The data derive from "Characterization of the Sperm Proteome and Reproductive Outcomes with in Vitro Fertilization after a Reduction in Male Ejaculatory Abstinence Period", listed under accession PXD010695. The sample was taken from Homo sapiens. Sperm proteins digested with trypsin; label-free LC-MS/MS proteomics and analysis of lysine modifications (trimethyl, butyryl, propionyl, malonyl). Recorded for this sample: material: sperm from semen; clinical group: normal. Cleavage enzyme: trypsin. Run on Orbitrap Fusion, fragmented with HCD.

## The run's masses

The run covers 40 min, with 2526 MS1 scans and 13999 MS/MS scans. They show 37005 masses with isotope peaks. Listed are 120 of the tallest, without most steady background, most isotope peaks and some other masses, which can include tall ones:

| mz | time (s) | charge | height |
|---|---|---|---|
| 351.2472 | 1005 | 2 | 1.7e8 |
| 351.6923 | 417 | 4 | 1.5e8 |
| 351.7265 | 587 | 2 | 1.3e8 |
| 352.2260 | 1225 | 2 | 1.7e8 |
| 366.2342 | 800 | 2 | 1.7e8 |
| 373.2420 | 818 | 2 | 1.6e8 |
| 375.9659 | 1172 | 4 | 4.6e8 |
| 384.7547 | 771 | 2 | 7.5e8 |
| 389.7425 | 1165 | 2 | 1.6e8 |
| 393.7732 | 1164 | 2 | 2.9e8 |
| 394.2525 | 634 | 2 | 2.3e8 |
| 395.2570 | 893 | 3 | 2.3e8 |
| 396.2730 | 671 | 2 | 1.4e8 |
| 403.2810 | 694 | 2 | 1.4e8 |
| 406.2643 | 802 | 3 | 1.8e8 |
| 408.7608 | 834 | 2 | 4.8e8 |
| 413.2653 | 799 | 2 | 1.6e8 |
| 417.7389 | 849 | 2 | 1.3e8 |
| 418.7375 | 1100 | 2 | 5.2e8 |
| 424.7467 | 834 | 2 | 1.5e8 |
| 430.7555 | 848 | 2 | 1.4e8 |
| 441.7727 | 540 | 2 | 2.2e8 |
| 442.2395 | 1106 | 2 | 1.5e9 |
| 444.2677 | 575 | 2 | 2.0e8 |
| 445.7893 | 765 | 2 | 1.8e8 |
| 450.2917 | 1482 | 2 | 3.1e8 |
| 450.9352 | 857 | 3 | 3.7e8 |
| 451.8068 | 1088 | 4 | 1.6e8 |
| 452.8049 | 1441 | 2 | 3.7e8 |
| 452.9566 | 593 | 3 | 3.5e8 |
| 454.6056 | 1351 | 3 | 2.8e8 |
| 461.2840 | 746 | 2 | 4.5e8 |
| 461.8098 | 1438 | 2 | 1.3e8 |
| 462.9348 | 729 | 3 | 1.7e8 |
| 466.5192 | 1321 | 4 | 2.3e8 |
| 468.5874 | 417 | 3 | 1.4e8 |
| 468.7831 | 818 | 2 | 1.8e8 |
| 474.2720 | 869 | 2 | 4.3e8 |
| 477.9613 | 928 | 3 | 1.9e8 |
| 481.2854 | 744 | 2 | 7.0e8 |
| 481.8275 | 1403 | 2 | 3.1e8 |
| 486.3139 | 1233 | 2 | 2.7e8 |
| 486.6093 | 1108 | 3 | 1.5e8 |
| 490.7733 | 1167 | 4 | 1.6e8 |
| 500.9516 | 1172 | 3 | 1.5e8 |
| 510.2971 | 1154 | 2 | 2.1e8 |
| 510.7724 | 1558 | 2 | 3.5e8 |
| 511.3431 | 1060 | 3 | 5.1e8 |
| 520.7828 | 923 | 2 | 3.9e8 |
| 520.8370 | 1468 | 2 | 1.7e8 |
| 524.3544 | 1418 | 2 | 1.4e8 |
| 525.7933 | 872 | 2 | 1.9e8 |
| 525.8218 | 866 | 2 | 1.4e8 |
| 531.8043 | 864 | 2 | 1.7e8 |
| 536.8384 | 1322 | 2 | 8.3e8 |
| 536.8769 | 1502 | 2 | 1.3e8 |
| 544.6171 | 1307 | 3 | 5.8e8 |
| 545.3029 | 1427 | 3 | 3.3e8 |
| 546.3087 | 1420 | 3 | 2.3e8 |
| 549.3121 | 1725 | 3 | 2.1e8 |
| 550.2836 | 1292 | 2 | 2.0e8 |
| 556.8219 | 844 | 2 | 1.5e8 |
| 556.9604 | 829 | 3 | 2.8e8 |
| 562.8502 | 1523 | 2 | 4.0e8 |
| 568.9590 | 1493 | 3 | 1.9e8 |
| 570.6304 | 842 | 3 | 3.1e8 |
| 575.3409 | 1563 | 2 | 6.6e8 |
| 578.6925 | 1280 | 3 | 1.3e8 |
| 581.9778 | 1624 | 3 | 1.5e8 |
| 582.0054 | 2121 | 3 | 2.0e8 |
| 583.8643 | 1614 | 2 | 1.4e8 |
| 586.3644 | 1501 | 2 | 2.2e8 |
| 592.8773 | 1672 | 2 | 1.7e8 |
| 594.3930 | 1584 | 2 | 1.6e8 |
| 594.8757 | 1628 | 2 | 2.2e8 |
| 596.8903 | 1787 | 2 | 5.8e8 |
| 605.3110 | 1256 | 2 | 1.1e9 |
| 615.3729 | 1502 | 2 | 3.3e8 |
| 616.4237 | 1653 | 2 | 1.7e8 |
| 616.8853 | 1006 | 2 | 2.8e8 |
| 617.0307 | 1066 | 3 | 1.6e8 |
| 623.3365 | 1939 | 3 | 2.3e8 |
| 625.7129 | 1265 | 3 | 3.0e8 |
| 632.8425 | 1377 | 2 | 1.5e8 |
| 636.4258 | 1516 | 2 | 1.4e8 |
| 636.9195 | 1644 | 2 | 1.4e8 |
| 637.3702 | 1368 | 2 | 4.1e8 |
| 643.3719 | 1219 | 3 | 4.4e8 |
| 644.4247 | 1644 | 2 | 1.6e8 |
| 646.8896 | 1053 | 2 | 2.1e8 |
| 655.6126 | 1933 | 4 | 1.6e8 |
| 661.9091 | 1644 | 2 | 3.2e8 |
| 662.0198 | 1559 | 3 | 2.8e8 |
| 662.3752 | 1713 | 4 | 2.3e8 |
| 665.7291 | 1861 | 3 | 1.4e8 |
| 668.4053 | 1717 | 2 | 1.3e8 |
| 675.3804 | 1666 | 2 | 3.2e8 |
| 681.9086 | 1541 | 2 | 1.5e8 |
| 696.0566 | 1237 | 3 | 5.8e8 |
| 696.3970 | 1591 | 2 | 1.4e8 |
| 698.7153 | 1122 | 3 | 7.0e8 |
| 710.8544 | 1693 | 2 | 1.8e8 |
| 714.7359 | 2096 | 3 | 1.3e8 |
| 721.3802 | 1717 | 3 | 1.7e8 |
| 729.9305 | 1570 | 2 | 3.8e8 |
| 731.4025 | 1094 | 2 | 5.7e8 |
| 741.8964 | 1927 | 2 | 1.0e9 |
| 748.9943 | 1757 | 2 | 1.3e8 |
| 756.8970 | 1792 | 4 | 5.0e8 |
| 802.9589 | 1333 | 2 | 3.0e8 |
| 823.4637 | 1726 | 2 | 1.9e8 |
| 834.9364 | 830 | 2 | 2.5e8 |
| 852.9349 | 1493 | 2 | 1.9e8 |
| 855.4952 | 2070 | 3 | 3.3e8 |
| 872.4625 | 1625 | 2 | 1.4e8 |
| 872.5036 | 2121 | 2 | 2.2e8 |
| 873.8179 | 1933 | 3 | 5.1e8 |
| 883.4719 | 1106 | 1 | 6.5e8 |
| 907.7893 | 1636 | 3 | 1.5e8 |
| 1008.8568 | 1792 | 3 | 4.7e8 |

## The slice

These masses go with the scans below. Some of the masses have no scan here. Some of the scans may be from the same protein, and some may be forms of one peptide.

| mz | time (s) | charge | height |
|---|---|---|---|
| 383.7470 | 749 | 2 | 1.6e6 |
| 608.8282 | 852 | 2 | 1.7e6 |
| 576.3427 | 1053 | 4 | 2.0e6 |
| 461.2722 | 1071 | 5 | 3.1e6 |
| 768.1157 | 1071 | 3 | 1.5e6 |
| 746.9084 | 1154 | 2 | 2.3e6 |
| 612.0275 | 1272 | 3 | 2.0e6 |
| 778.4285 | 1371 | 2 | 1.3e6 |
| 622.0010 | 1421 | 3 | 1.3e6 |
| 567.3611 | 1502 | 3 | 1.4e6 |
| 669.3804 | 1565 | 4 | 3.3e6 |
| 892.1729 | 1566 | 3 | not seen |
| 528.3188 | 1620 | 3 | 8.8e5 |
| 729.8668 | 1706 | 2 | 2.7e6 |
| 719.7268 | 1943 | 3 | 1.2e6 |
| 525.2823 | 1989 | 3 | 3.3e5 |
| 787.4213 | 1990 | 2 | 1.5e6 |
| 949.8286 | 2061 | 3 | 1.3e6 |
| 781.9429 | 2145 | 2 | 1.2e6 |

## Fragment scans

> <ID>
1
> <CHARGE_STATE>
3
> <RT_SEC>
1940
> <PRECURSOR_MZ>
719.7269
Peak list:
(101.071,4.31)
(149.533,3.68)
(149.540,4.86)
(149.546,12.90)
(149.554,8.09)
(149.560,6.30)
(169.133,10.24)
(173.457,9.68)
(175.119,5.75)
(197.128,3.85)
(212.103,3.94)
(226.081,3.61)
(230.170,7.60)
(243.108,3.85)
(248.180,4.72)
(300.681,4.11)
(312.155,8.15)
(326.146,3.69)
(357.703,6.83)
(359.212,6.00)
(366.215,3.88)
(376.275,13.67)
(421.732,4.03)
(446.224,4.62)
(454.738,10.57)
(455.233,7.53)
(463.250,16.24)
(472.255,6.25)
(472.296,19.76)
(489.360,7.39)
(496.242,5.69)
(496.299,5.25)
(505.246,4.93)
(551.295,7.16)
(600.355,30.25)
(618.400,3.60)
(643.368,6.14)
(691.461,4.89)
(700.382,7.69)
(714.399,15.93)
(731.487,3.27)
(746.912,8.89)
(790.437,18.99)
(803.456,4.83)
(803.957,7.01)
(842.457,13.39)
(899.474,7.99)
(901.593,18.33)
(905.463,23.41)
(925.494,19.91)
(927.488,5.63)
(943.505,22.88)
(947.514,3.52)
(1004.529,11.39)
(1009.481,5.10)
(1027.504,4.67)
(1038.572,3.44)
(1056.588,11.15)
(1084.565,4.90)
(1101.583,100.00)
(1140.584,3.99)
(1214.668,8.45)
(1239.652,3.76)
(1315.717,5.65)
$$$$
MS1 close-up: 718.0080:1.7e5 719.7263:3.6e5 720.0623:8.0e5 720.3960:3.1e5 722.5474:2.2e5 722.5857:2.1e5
Matches:
  [TMT6plex]-EIQNQTLPVDFFAHLR, probability 99%
Protein: Methionine synthase reductase (MTRR, Q9UBK8)
Identified fragments: 101.071: imm(Q), 169.133: int(PV-28), 175.119: y1, 197.128: int(PV), 230.170: cleaved tag, 243.108: int(QN), 312.155: int(PVD), 359.212: b1, 472.296: b2, 496.299: y4, 551.295: y9^2+, 600.355: b3, 643.368: y5, 714.399: b4, 790.437: y6, 842.457: b5, 905.463: y7, 925.494: b6-18, 943.505: b6, 1004.529: y8, 1038.572: b7-18, 1056.588: b7, 1084.565: y9-17, 1101.583: y9, 1214.668: y10, 1315.717: y11

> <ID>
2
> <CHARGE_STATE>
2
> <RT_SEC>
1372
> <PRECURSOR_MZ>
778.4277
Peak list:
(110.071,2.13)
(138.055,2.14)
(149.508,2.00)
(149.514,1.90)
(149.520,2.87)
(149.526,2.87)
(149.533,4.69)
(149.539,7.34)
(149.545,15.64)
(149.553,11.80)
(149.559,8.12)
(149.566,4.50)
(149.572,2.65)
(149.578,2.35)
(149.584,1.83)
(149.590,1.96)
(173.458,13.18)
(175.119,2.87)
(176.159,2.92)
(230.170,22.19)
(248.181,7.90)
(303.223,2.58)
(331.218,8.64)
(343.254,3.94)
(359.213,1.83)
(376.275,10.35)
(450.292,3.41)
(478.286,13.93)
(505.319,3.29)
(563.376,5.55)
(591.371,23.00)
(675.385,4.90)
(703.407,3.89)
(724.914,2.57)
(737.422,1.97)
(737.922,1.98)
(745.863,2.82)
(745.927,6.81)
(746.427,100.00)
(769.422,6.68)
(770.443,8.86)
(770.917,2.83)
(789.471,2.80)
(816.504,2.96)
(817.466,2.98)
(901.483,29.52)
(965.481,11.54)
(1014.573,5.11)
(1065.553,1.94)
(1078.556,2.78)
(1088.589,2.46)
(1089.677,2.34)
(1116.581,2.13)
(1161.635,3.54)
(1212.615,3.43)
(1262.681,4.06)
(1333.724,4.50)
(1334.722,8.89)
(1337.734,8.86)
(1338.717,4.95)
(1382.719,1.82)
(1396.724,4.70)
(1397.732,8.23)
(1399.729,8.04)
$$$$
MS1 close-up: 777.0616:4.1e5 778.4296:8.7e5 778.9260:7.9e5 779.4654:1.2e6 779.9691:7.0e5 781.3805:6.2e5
Matches:
  [TMT6plex]-TFLPEM[Oxidation]SEK[TMT6plex], probability 99%
Protein: NADH dehydrogenase [ubiquinone] 1 alpha subcomplex subunit 10, mitochondrial (NDUFA10, O95299)
Identified fragments: 230.170: cleaved tag, 303.223: a1, 331.218: b1, 376.275: y1, 450.292: a2, 478.286: b2, 505.319: y2, 563.376: a3, 591.371: b3, 675.385: y4-64, 746.427: prec-64^2+, 769.422: prec-18^2+, 789.471: a5, 817.466: b5, 901.483: y6-64, 965.481: y6, 1014.573: y7-64, 1078.556: y7, 1116.581: b8-64, 1161.635: y8-64

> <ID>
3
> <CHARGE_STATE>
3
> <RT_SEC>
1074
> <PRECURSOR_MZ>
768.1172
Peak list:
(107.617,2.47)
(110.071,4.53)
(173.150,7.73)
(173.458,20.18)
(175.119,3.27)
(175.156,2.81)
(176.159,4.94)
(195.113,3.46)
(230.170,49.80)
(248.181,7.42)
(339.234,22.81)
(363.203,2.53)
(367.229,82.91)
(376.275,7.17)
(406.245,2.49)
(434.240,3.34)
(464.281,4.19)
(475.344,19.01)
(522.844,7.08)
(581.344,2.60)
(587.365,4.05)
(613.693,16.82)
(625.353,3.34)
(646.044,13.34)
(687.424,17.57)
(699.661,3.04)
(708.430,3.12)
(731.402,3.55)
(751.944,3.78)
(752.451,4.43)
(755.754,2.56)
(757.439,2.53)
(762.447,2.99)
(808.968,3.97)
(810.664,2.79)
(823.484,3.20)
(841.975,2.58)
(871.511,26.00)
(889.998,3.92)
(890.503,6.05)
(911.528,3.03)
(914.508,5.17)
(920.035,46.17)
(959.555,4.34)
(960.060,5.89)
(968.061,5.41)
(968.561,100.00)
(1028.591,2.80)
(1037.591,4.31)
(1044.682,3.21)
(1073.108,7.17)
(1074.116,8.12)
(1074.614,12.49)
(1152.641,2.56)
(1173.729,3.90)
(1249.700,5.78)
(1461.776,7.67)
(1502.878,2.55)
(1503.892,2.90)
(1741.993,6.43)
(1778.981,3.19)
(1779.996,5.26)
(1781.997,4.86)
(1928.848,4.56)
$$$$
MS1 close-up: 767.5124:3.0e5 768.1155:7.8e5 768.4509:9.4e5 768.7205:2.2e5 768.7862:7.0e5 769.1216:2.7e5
Matches:
  [TMT6plex]-HPPPAASLEEK[TMT6plex]PDVK[TMT6plex], probability 99%
Protein: Spermatogenesis-associated protein 33 (SPATA33, Q96N06)
Identified fragments: 110.071: imm(H), 195.113: int(PP), 230.170: cleaved tag, 339.234: a1, 363.203: int(PPPA), 367.229: b1, 376.275: y1, 434.240: int(PPPAA), 464.281: b2, 475.344: y2, 522.844: y5^2+, 581.344: y12^3+, 587.365: y6^2+, 613.693: y13^3+, 646.044: y14^3+, 687.424: y4, 708.430: y8^2+, 751.944: y9^2+, 752.451: y9^2+ M+1, 762.447: prec-17^3+, 871.511: y12^2+, 911.528: y13-17^2+, 914.508: b13^2+, 920.035: y13^2+, 959.555: y14-18^2+, 960.060: y14-18^2+ M+1, 968.561: y14^2+, 1044.682: y5, 1173.729: y6, 1502.878: y9, 1503.892: y9 M+1, 1741.993: y12

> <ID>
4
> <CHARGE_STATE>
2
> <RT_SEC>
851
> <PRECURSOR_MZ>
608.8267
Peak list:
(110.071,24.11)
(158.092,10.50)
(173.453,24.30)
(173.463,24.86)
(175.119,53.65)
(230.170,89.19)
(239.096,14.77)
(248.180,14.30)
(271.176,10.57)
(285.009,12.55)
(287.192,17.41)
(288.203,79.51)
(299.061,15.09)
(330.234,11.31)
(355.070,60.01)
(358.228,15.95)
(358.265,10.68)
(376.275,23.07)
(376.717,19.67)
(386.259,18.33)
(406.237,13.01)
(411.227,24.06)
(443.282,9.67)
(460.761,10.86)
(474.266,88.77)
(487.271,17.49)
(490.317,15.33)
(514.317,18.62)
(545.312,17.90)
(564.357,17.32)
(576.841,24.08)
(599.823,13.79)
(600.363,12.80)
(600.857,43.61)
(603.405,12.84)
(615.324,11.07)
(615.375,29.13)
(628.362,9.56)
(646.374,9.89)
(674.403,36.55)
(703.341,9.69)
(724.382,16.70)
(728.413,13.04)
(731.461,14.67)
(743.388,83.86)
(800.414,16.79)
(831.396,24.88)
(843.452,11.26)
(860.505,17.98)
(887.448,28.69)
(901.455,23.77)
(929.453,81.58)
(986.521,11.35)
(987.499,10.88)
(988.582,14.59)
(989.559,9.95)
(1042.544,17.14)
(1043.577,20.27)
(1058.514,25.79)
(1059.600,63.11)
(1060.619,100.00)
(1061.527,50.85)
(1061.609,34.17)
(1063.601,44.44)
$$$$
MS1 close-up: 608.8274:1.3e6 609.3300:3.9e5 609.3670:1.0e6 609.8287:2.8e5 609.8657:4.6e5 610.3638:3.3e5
Matches: unidentified

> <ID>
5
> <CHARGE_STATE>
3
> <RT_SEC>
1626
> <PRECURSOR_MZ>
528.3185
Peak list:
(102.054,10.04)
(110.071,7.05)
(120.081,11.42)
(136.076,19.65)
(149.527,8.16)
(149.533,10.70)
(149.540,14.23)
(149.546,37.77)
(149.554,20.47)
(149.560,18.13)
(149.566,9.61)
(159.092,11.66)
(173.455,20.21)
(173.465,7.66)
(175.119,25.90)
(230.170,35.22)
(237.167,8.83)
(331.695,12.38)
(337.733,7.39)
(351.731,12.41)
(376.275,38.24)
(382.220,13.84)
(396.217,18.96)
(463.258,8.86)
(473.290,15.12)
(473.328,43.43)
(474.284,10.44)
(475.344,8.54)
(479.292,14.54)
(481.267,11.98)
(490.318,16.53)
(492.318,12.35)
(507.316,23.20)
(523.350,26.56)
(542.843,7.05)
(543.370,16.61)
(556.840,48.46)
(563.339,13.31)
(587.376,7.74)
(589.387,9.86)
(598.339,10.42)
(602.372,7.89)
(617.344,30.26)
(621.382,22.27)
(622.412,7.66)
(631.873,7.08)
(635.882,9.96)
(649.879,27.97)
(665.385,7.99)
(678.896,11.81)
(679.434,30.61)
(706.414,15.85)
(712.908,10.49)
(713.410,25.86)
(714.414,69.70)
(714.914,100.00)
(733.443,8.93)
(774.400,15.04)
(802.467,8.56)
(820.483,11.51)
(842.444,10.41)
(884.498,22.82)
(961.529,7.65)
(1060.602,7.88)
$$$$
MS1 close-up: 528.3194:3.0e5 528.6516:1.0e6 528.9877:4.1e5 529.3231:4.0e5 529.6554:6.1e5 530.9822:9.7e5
Matches: not identified

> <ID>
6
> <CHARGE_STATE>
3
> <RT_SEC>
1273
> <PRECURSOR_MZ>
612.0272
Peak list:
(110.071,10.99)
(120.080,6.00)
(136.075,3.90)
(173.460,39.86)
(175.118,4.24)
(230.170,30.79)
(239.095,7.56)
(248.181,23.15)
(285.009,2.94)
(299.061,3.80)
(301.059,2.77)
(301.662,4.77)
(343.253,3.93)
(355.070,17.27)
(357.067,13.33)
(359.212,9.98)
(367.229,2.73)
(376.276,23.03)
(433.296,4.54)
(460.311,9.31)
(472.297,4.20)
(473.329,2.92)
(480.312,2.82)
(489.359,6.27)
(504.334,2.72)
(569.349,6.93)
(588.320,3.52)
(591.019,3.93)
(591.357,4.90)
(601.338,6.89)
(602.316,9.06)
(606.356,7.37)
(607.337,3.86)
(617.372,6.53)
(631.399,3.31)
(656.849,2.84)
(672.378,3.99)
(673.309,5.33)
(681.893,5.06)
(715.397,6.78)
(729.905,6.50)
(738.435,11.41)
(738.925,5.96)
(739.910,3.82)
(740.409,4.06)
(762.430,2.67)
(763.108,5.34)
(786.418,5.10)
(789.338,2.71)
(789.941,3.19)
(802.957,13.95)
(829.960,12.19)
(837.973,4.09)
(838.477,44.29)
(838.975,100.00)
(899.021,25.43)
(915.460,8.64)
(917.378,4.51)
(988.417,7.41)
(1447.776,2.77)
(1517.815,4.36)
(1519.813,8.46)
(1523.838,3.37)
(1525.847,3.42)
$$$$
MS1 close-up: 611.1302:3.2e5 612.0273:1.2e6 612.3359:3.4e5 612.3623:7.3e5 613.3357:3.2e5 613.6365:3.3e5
Matches:
  [TMT6plex]-EIEANEWK[TMT6plex]K[TMT6plex], probability 99%
Protein: Transforming acidic coiled-coil-containing protein 1 (TACC1, O75410)
Identified fragments: 230.170: cleaved tag, 359.212: b1, 376.276: y1, 460.311: y3^2+, 472.297: b2, 601.338: b3, 606.356: prec-17^3+, 617.372: y6^2+, 672.378: b4, 681.893: y7^2+, 729.905: b8^2+, 738.435: y8^2+, 786.418: b5, 915.460: b6

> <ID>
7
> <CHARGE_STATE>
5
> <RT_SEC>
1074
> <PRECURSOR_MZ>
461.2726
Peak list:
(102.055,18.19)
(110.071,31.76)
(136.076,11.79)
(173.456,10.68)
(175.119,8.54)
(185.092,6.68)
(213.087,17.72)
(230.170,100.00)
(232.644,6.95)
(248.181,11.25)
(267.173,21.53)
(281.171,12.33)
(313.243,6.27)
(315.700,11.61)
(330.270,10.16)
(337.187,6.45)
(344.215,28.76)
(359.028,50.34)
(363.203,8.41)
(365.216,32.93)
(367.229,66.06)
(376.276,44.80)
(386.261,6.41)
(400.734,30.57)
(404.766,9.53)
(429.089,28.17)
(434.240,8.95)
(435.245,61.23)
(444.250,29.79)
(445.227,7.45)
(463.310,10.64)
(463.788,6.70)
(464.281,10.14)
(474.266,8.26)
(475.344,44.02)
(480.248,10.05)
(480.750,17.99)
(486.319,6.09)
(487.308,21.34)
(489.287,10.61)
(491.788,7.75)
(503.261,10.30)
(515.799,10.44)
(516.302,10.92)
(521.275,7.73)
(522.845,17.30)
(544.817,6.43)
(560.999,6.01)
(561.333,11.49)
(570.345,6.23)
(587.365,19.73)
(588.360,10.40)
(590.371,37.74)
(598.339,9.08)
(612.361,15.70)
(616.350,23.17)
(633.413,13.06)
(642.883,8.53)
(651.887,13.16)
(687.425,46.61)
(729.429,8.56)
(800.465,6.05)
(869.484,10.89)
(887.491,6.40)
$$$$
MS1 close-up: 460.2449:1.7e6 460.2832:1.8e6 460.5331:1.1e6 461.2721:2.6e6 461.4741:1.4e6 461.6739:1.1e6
Same neutral mass as scan 3, at another charge and at about the same time. Recurring here: that scan's b1, b2, y1, y2, y4, y5^2+ and y6^2+.
Matches:
  [TMT6plex]-HPPPAASLEEK[TMT6plex]PDVK[TMT6plex], probability 99%
Protein: Spermatogenesis-associated protein 33 (SPATA33, Q96N06)
Identified fragments: 102.055: imm(E), 110.071: imm(H), 185.092: int(PD-28), 213.087: int(PD), 230.170: cleaved tag, 232.644: b2^2+, 281.171: b3^2+, 337.187: int(PPAA), 344.215: y4^2+, 363.203: int(PPPA), 365.216: b5^2+, 367.229: b1, 376.276: y1, 400.734: b6^2+, 434.240: int(PPPAA), 435.245: b7-18^2+, 444.250: b7^2+, 464.281: b2, 475.344: y2, 487.308: int(EK[TMT6plex]), 491.788: b8-18^2+, 521.275: int(PPPAAS), 522.845: y5^2+, 561.333: b3, 570.345: int(K[TMT6plex]PD), 587.365: y6^2+, 590.371: y3, 598.339: int(EEK[TMT6plex]-18), 616.350: int(EEK[TMT6plex]), 642.883: y7-18^2+, 651.887: y7^2+, 687.425: y4, 729.429: b5, 800.465: b6, 869.484: b7-18, 887.491: b7

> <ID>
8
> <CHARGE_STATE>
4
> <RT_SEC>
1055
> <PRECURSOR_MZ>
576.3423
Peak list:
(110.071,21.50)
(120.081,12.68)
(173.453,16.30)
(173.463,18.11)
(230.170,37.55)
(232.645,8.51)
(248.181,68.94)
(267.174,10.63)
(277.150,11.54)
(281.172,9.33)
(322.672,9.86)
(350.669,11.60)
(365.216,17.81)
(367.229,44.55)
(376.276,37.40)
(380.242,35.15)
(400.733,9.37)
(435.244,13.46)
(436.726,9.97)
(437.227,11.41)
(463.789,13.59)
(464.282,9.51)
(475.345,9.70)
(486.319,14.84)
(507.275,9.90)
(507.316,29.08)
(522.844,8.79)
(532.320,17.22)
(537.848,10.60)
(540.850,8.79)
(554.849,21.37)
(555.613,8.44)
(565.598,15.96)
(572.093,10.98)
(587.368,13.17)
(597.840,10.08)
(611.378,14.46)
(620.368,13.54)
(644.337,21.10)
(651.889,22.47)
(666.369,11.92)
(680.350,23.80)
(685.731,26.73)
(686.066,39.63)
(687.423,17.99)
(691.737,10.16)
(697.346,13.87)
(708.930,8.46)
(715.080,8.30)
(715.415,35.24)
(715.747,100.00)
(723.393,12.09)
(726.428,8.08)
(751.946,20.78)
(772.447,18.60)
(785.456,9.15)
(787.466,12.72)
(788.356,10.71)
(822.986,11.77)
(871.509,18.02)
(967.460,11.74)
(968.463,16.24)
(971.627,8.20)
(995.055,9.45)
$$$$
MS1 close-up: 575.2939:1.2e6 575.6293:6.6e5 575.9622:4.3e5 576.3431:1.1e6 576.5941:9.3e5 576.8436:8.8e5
Same neutral mass as scan 3, at another charge and at about the same time. The peaks in common include scan 3's b2, y1, y2, y4, y5^2+, y6^2+, y9^2+ and y12^2+.
Matches:
  [TMT6plex]-HPPPAASLEEK[TMT6plex]PDVK[TMT6plex], probability 99%
Protein: Spermatogenesis-associated protein 33 (SPATA33, Q96N06)
Identified fragments: 110.071: imm(H), 230.170: cleaved tag, 232.645: b2^2+, 281.172: b3^2+, 365.216: b5^2+, 367.229: b1, 376.276: y1, 400.733: b6^2+, 435.244: b7-18^2+, 464.282: b2, 475.345: y2, 522.844: y5^2+, 587.368: y6^2+, 651.889: y7^2+, 687.423: y4, 751.946: y9^2+, 787.466: y10^2+, 822.986: y11^2+, 871.509: y12^2+

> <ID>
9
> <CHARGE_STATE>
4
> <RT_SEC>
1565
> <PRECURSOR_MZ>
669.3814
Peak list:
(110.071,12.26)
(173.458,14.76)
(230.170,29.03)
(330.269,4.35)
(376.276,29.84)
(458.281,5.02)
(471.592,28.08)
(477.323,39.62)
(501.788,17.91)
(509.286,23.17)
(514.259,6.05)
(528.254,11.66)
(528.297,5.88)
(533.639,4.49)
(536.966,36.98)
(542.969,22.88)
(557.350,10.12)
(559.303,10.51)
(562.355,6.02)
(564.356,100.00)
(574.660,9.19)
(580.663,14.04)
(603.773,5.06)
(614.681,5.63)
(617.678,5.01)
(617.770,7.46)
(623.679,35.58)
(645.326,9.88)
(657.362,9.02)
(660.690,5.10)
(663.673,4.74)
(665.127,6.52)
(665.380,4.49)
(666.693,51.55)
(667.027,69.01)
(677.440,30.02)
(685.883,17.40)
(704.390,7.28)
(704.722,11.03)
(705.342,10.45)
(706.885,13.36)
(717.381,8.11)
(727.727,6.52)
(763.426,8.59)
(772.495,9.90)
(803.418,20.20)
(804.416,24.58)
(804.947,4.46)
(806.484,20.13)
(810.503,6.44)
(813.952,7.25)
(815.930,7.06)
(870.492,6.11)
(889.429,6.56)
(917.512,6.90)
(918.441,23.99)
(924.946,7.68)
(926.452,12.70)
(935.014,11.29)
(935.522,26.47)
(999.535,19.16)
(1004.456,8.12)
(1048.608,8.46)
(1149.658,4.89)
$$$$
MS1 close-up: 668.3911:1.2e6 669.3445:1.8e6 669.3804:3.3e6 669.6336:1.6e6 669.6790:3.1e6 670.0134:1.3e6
Matches:
  [TMT6plex]-EVVMDDHK[TMT6plex]LTLEELSTK[TMT6plex], probability 99%
Protein: Sodium/potassium-transporting ATPase subunit alpha-4 (ATP1A4, Q13733)
Identified fragments: 110.071: imm(H), 230.170: cleaved tag, 376.276: y1, 458.281: b2, 471.592: b8^3+, 477.323: y2, 509.286: b9^3+, 528.254: b7^2+, 542.969: b10^3+, 557.350: b3, 564.356: y3, 580.663: b11^3+, 623.679: b12^3+, 665.127: prec-17^4+, 665.380: prec-17^4+ M+1, 666.693: b13^3+, 667.027: b13^3+ M+1, 677.440: y4, 704.390: b14^3+, 704.722: b14^3+ M+1, 706.885: b8^2+, 763.426: b9^2+, 803.418: b5, 804.947: b10-18^2+, 806.484: y5, 810.503: y10^2+, 813.952: b10^2+, 870.492: b11^2+, 917.512: y6-18, 918.441: b6, 935.014: b12^2+, 935.522: y6, 999.535: b13^2+, 1048.608: y7, 1149.658: y8

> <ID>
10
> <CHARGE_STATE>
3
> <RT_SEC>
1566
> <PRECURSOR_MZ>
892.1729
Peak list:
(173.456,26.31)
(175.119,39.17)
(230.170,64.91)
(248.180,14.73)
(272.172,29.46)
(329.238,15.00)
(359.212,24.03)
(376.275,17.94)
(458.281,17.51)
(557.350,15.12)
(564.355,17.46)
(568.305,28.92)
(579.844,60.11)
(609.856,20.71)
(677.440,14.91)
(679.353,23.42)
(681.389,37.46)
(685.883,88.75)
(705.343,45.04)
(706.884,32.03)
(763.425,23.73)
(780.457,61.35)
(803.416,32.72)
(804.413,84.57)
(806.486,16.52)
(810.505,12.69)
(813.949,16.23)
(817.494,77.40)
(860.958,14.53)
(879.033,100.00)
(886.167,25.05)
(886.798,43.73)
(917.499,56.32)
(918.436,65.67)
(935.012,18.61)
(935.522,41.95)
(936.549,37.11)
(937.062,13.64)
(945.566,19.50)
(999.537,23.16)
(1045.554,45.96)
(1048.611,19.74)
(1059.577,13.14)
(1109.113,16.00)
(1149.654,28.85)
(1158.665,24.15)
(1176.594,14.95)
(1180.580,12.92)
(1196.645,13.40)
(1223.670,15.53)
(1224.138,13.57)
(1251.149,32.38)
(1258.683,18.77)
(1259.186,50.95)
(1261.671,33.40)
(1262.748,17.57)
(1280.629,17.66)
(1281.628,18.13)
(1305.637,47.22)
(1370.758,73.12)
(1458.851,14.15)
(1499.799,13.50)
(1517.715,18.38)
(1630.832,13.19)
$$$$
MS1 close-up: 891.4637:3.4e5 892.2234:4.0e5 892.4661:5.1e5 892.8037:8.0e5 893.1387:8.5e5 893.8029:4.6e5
Same neutral mass as scan 9, at another charge and at about the same time. The peaks in common include scan 9's y1, y3, y4, y5, y6, y7, y8 and y10^2+.
Matches:
  [TMT6plex]-EVVMDDHK[TMT6plex]LTLEELSTK[TMT6plex], probability 99%
Protein: Sodium/potassium-transporting ATPase subunit alpha-4 (ATP1A4, Q13733)
Identified fragments: 230.170: cleaved tag, 359.212: b1, 376.275: y1, 458.281: b2, 557.350: b3, 564.355: y3, 677.440: y4, 706.884: b8^2+, 763.425: b9^2+, 803.416: b5, 806.486: y5, 810.505: y10^2+, 813.949: b10^2+, 879.033: y11^2+, 886.167: prec-18^3+, 918.436: b6, 935.012: b12^2+, 935.522: y6, 936.549: y12^2+, 999.537: b13^2+, 1048.611: y7, 1059.577: y14^2+, 1109.113: y15^2+, 1149.654: y8, 1262.748: y9
Probable co-eluting peptide: [TMT6plex]-VC[Carbamidomethyl]SEVLQMEPDNVNALK[TMT6plex]DR [z=3] - 175.119: y1, 705.343: b4, 804.413: b5, 917.499: b6, 945.566: y6, 1045.554: b7, 1176.594: b8, 1305.637: b9, 1370.758: y10, 1499.799: y11, 1517.715: b11, 1630.832: y12

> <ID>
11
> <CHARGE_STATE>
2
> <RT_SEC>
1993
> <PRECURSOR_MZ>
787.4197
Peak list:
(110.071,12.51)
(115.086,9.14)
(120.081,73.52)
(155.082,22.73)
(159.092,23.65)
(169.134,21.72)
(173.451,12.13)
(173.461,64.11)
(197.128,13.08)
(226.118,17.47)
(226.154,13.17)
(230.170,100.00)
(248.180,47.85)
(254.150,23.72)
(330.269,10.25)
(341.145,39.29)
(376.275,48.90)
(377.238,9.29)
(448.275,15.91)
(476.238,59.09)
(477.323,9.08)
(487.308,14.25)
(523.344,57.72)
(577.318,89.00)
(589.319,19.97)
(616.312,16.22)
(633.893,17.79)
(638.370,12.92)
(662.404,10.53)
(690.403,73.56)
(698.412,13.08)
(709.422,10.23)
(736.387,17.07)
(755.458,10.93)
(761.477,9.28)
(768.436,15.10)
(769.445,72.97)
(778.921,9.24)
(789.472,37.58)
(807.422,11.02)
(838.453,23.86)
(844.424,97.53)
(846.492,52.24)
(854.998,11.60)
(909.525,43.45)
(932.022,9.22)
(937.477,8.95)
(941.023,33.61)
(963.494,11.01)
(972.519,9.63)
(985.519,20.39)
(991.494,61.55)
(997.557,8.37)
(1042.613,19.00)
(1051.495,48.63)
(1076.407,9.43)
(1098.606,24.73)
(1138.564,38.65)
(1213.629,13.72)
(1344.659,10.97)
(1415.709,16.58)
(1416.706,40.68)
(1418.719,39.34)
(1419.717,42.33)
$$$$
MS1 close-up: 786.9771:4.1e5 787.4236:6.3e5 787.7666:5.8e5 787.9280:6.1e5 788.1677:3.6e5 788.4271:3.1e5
Matches:
  [TMT6plex]-MDIFAEDFK[TMT6plex], probability 99%
Protein: Uncharacterized protein C16orf96 (C16orf96, A6NNT2)
Identified fragments: 120.081: imm(F), 230.170: cleaved tag, 376.275: y1, 476.238: b2, 523.344: y2, 589.319: b3, 638.370: y3, 736.387: b4, 807.422: b5, 838.453: y5, 985.519: y6, 1051.495: b7, 1098.606: y7, 1213.629: y8

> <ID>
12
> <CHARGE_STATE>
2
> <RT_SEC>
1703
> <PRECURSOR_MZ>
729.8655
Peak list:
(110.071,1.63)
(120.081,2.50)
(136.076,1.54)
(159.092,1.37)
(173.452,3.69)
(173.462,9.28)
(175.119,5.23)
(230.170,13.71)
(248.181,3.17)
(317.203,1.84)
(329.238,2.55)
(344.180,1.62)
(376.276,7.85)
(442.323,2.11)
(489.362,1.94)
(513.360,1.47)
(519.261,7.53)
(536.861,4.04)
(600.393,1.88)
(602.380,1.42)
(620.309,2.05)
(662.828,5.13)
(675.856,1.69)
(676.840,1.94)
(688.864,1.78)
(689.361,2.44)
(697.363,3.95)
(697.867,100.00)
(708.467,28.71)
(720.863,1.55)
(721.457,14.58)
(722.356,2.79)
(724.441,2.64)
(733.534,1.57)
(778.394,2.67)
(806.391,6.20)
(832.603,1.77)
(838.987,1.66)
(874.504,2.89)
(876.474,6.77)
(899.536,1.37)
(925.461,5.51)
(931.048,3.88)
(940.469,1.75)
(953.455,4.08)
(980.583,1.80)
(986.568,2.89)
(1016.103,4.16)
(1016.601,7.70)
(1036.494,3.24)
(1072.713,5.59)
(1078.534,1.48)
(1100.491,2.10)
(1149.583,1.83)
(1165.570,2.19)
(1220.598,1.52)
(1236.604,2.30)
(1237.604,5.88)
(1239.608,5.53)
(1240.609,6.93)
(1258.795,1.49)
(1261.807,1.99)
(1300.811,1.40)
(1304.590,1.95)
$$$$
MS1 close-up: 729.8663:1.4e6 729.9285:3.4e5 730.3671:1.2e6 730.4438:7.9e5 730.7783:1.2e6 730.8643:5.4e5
Matches:
  [TMT6plex]-SSDTWFM[Oxidation]LAR, probability 90%
Protein: Sodium/potassium-transporting ATPase subunit alpha-4 (ATP1A4, Q13733)
Identified fragments: 120.081: imm(F), 159.092: imm(W), 175.119: y1, 230.170: cleaved tag, 317.203: b1, 519.261: b3, 620.309: b4, 697.867: prec-64^2+, 720.863: prec-18^2+, 778.394: a5, 806.391: b5, 876.474: y7-64, 925.461: a6, 940.469: y7, 953.455: b6, 1036.494: b7-64, 1078.534: y9-64, 1100.491: b7, 1149.583: b8-64
Probable co-eluting peptide: [TMT6plex]-VIASELGSMPELK[TMT6plex]K[TMT6plex] [z=3] - 376.276: y1, 442.323: b2, 513.360: b3, 600.393: b4, 733.534: y2, 899.536: b7, 986.568: b8, 1072.713: y5

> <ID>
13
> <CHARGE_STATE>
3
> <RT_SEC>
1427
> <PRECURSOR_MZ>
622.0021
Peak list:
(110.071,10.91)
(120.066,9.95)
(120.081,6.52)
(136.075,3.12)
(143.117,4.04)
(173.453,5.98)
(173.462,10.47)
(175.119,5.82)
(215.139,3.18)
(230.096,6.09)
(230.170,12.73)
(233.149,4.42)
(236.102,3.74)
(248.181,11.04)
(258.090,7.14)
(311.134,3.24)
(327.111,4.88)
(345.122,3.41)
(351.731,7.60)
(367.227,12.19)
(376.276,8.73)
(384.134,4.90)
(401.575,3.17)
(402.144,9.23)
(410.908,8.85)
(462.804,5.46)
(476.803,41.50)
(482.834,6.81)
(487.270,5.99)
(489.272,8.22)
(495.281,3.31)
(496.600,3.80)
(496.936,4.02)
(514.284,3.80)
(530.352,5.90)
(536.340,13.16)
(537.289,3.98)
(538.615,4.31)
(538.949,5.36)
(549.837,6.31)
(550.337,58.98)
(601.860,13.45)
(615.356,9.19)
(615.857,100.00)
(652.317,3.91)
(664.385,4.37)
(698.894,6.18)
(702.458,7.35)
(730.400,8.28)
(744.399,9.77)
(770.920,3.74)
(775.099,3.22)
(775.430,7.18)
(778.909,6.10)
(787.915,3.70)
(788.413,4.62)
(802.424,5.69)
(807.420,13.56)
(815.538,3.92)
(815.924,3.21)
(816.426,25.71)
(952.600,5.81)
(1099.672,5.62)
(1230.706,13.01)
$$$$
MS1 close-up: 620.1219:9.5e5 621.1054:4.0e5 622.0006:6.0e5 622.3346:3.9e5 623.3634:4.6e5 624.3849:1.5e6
Matches:
  [TMT6plex]-K[TMT6plex]DIHFMPC[Carbamidomethyl]SGLT, probability 99%
Protein: Eukaryotic peptide chain release factor GTP-binding subunit ERF3A (GSPT1, P15170) (or a close relative)
Identified fragments: 110.071: imm(H), 120.066: y1, 120.081: imm(F), 215.139: y2-18, 230.096: int(PC[Carbamidomethyl]-28), 230.170: cleaved tag, 233.149: y2, 258.090: int(PC[Carbamidomethyl]), 327.111: int(PC[Carbamidomethyl]S-18), 345.122: int(PC[Carbamidomethyl]S), 351.731: b2^2+, 402.144: int(PC[Carbamidomethyl]SG), 476.803: b4^2+, 550.337: b5^2+, 615.857: b6^2+, 664.385: b7^2+, 702.458: b2, 744.399: b8^2+, 778.909: b9-18^2+, 787.915: b9^2+, 788.413: b9^2+ M+1, 807.420: b10-18^2+, 815.538: b3, 816.426: b10^2+, 952.600: b4, 1099.672: b5, 1230.706: b6

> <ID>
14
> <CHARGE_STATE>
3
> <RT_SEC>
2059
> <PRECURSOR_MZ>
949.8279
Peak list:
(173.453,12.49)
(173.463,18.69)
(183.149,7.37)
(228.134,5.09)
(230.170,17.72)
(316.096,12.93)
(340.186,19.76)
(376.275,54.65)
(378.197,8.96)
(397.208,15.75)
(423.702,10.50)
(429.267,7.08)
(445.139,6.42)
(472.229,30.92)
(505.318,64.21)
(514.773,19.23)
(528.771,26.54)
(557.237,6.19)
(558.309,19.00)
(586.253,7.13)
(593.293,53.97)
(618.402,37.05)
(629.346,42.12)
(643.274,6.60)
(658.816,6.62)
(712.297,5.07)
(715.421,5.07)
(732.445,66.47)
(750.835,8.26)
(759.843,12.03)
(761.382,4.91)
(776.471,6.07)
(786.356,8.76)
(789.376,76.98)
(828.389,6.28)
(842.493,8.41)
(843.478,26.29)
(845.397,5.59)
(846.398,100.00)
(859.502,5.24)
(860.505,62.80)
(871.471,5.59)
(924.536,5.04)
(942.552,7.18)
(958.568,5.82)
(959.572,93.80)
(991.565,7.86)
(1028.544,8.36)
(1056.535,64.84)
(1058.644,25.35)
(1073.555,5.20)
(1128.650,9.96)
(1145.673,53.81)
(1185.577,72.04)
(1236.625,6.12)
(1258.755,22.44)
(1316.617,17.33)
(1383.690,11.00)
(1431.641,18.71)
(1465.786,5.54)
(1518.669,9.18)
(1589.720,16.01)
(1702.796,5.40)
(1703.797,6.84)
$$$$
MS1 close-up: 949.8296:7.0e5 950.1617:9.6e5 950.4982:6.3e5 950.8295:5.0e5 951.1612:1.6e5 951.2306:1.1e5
Matches:
  [TMT6plex]-AQEAC[Carbamidomethyl]GPLEMDSALSVVQNLEK[TMT6plex], probability 99%
Protein: Talin-1 (TLN1, Q9Y490)
Identified fragments: 228.134: int(VQ), 230.170: cleaved tag, 340.186: int(PLE), 376.275: y1, 397.208: int(GPLE), 429.267: b2, 505.318: y2, 558.309: b3, 586.253: int(PLEMD), 618.402: y3, 629.346: b4, 715.421: y4-17, 732.445: y4, 761.382: a5, 789.376: b5, 828.389: b6-18, 842.493: y5-18, 843.478: y5-17, 846.398: b6, 860.505: y5, 942.552: y6-17, 959.572: y6, 1028.544: a8, 1056.535: b8, 1058.644: y7, 1128.650: y8-17, 1145.673: y8, 1185.577: b9, 1258.755: y9, 1316.617: b10, 1431.641: b11, 1518.669: b12, 1589.720: b13, 1702.796: b14, 1703.797: b14 M+1

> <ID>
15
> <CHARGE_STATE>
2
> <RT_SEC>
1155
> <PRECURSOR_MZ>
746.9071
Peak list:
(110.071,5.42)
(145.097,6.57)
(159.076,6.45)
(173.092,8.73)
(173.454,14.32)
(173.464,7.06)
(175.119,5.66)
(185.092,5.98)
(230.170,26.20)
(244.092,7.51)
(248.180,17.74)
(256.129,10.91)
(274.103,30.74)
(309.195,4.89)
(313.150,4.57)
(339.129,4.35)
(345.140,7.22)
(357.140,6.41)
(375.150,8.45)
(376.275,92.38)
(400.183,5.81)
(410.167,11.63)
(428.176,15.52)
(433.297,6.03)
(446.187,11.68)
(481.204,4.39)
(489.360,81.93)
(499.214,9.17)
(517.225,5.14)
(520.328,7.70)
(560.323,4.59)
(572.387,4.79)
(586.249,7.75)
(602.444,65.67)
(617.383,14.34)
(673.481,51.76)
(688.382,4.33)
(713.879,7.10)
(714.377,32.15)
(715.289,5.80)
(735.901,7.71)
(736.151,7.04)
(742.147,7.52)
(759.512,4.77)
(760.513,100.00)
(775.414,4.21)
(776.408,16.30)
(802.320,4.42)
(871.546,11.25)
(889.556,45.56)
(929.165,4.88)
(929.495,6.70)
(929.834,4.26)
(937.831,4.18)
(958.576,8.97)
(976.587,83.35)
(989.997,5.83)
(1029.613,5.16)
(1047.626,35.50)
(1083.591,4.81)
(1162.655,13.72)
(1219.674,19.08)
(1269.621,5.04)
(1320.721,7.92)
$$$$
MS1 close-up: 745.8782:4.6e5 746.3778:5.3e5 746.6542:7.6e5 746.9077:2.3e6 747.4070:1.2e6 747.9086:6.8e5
Matches:
  ATTGDASESALLK[TMT6plex], probability 99%
Protein: Sodium/potassium-transporting ATPase subunit alpha-4 (ATP1A4, Q13733)
Identified fragments: 145.097: a2, 159.076: int(TG), 173.092: b2, 230.170: cleaved tag, 244.092: int(GDA), 256.129: b3-18, 274.103: int(TGD), 313.150: b4-18, 345.140: int(TGDA), 375.150: int(TTGD), 376.275: y1, 428.176: b5-18, 446.187: b5, 489.360: y2, 499.214: b6-18, 517.225: b6, 586.249: b7-18, 602.444: y3, 673.481: y4, 715.289: b8-18, 760.513: y5, 802.320: b9-18, 871.546: y6-18, 889.556: y6, 958.576: y7-18, 976.587: y7, 1029.613: y8-18, 1047.626: y8, 1162.655: y9, 1219.674: y10, 1320.721: y11

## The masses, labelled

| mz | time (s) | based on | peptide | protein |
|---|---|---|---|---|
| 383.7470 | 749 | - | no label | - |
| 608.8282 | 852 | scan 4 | no label | - |
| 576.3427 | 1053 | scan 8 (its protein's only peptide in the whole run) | [TMT6plex]-HPPPAASLEEK[TMT6plex]PDVK[TMT6plex] | SPATA33 (rests on one peptide) |
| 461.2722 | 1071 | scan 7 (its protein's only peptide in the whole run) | [TMT6plex]-HPPPAASLEEK[TMT6plex]PDVK[TMT6plex] | SPATA33 (rests on one peptide) |
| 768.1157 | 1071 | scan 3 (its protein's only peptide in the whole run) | [TMT6plex]-HPPPAASLEEK[TMT6plex]PDVK[TMT6plex] | SPATA33 (rests on one peptide) |
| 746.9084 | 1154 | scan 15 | ATTGDASESALLK[TMT6plex] | ATP1A4 |
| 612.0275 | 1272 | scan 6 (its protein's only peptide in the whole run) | [TMT6plex]-EIEANEWK[TMT6plex]K[TMT6plex] | TACC1 (rests on one peptide) |
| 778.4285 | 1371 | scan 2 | [TMT6plex]-TFLPEM[Oxidation]SEK[TMT6plex] | NDUFA10 |
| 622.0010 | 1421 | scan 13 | [TMT6plex]-K[TMT6plex]DIHFMPC[Carbamidomethyl]SGLT | GSPT1 (or a close relative) |
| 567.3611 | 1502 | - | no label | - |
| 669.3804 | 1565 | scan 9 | [TMT6plex]-EVVMDDHK[TMT6plex]LTLEELSTK[TMT6plex] | ATP1A4 |
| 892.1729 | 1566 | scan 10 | [TMT6plex]-EVVMDDHK[TMT6plex]LTLEELSTK[TMT6plex] | ATP1A4 |
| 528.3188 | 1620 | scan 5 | no label | - |
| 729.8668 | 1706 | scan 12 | [TMT6plex]-SSDTWFM[Oxidation]LAR | ATP1A4 |
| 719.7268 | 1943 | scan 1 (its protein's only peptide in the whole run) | [TMT6plex]-EIQNQTLPVDFFAHLR | MTRR (rests on one peptide) |
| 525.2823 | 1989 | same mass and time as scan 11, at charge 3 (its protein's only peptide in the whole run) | [TMT6plex]-MDIFAEDFK[TMT6plex] | C16orf96 (rests on one peptide) |
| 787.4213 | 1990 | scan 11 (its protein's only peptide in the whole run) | [TMT6plex]-MDIFAEDFK[TMT6plex] | C16orf96 (rests on one peptide) |
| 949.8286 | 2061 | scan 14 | [TMT6plex]-AQEAC[Carbamidomethyl]GPLEMDSALSVVQNLEK[TMT6plex] | TLN1 |
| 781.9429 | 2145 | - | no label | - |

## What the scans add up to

- Scans 9, 10, 12 and 15: 3 peptides of Sodium/potassium-transporting ATPase subunit alpha-4 (ATP1A4, Q13733). These scans cover residues 46-62, 422-431 and 454-466 of its 1029 residues.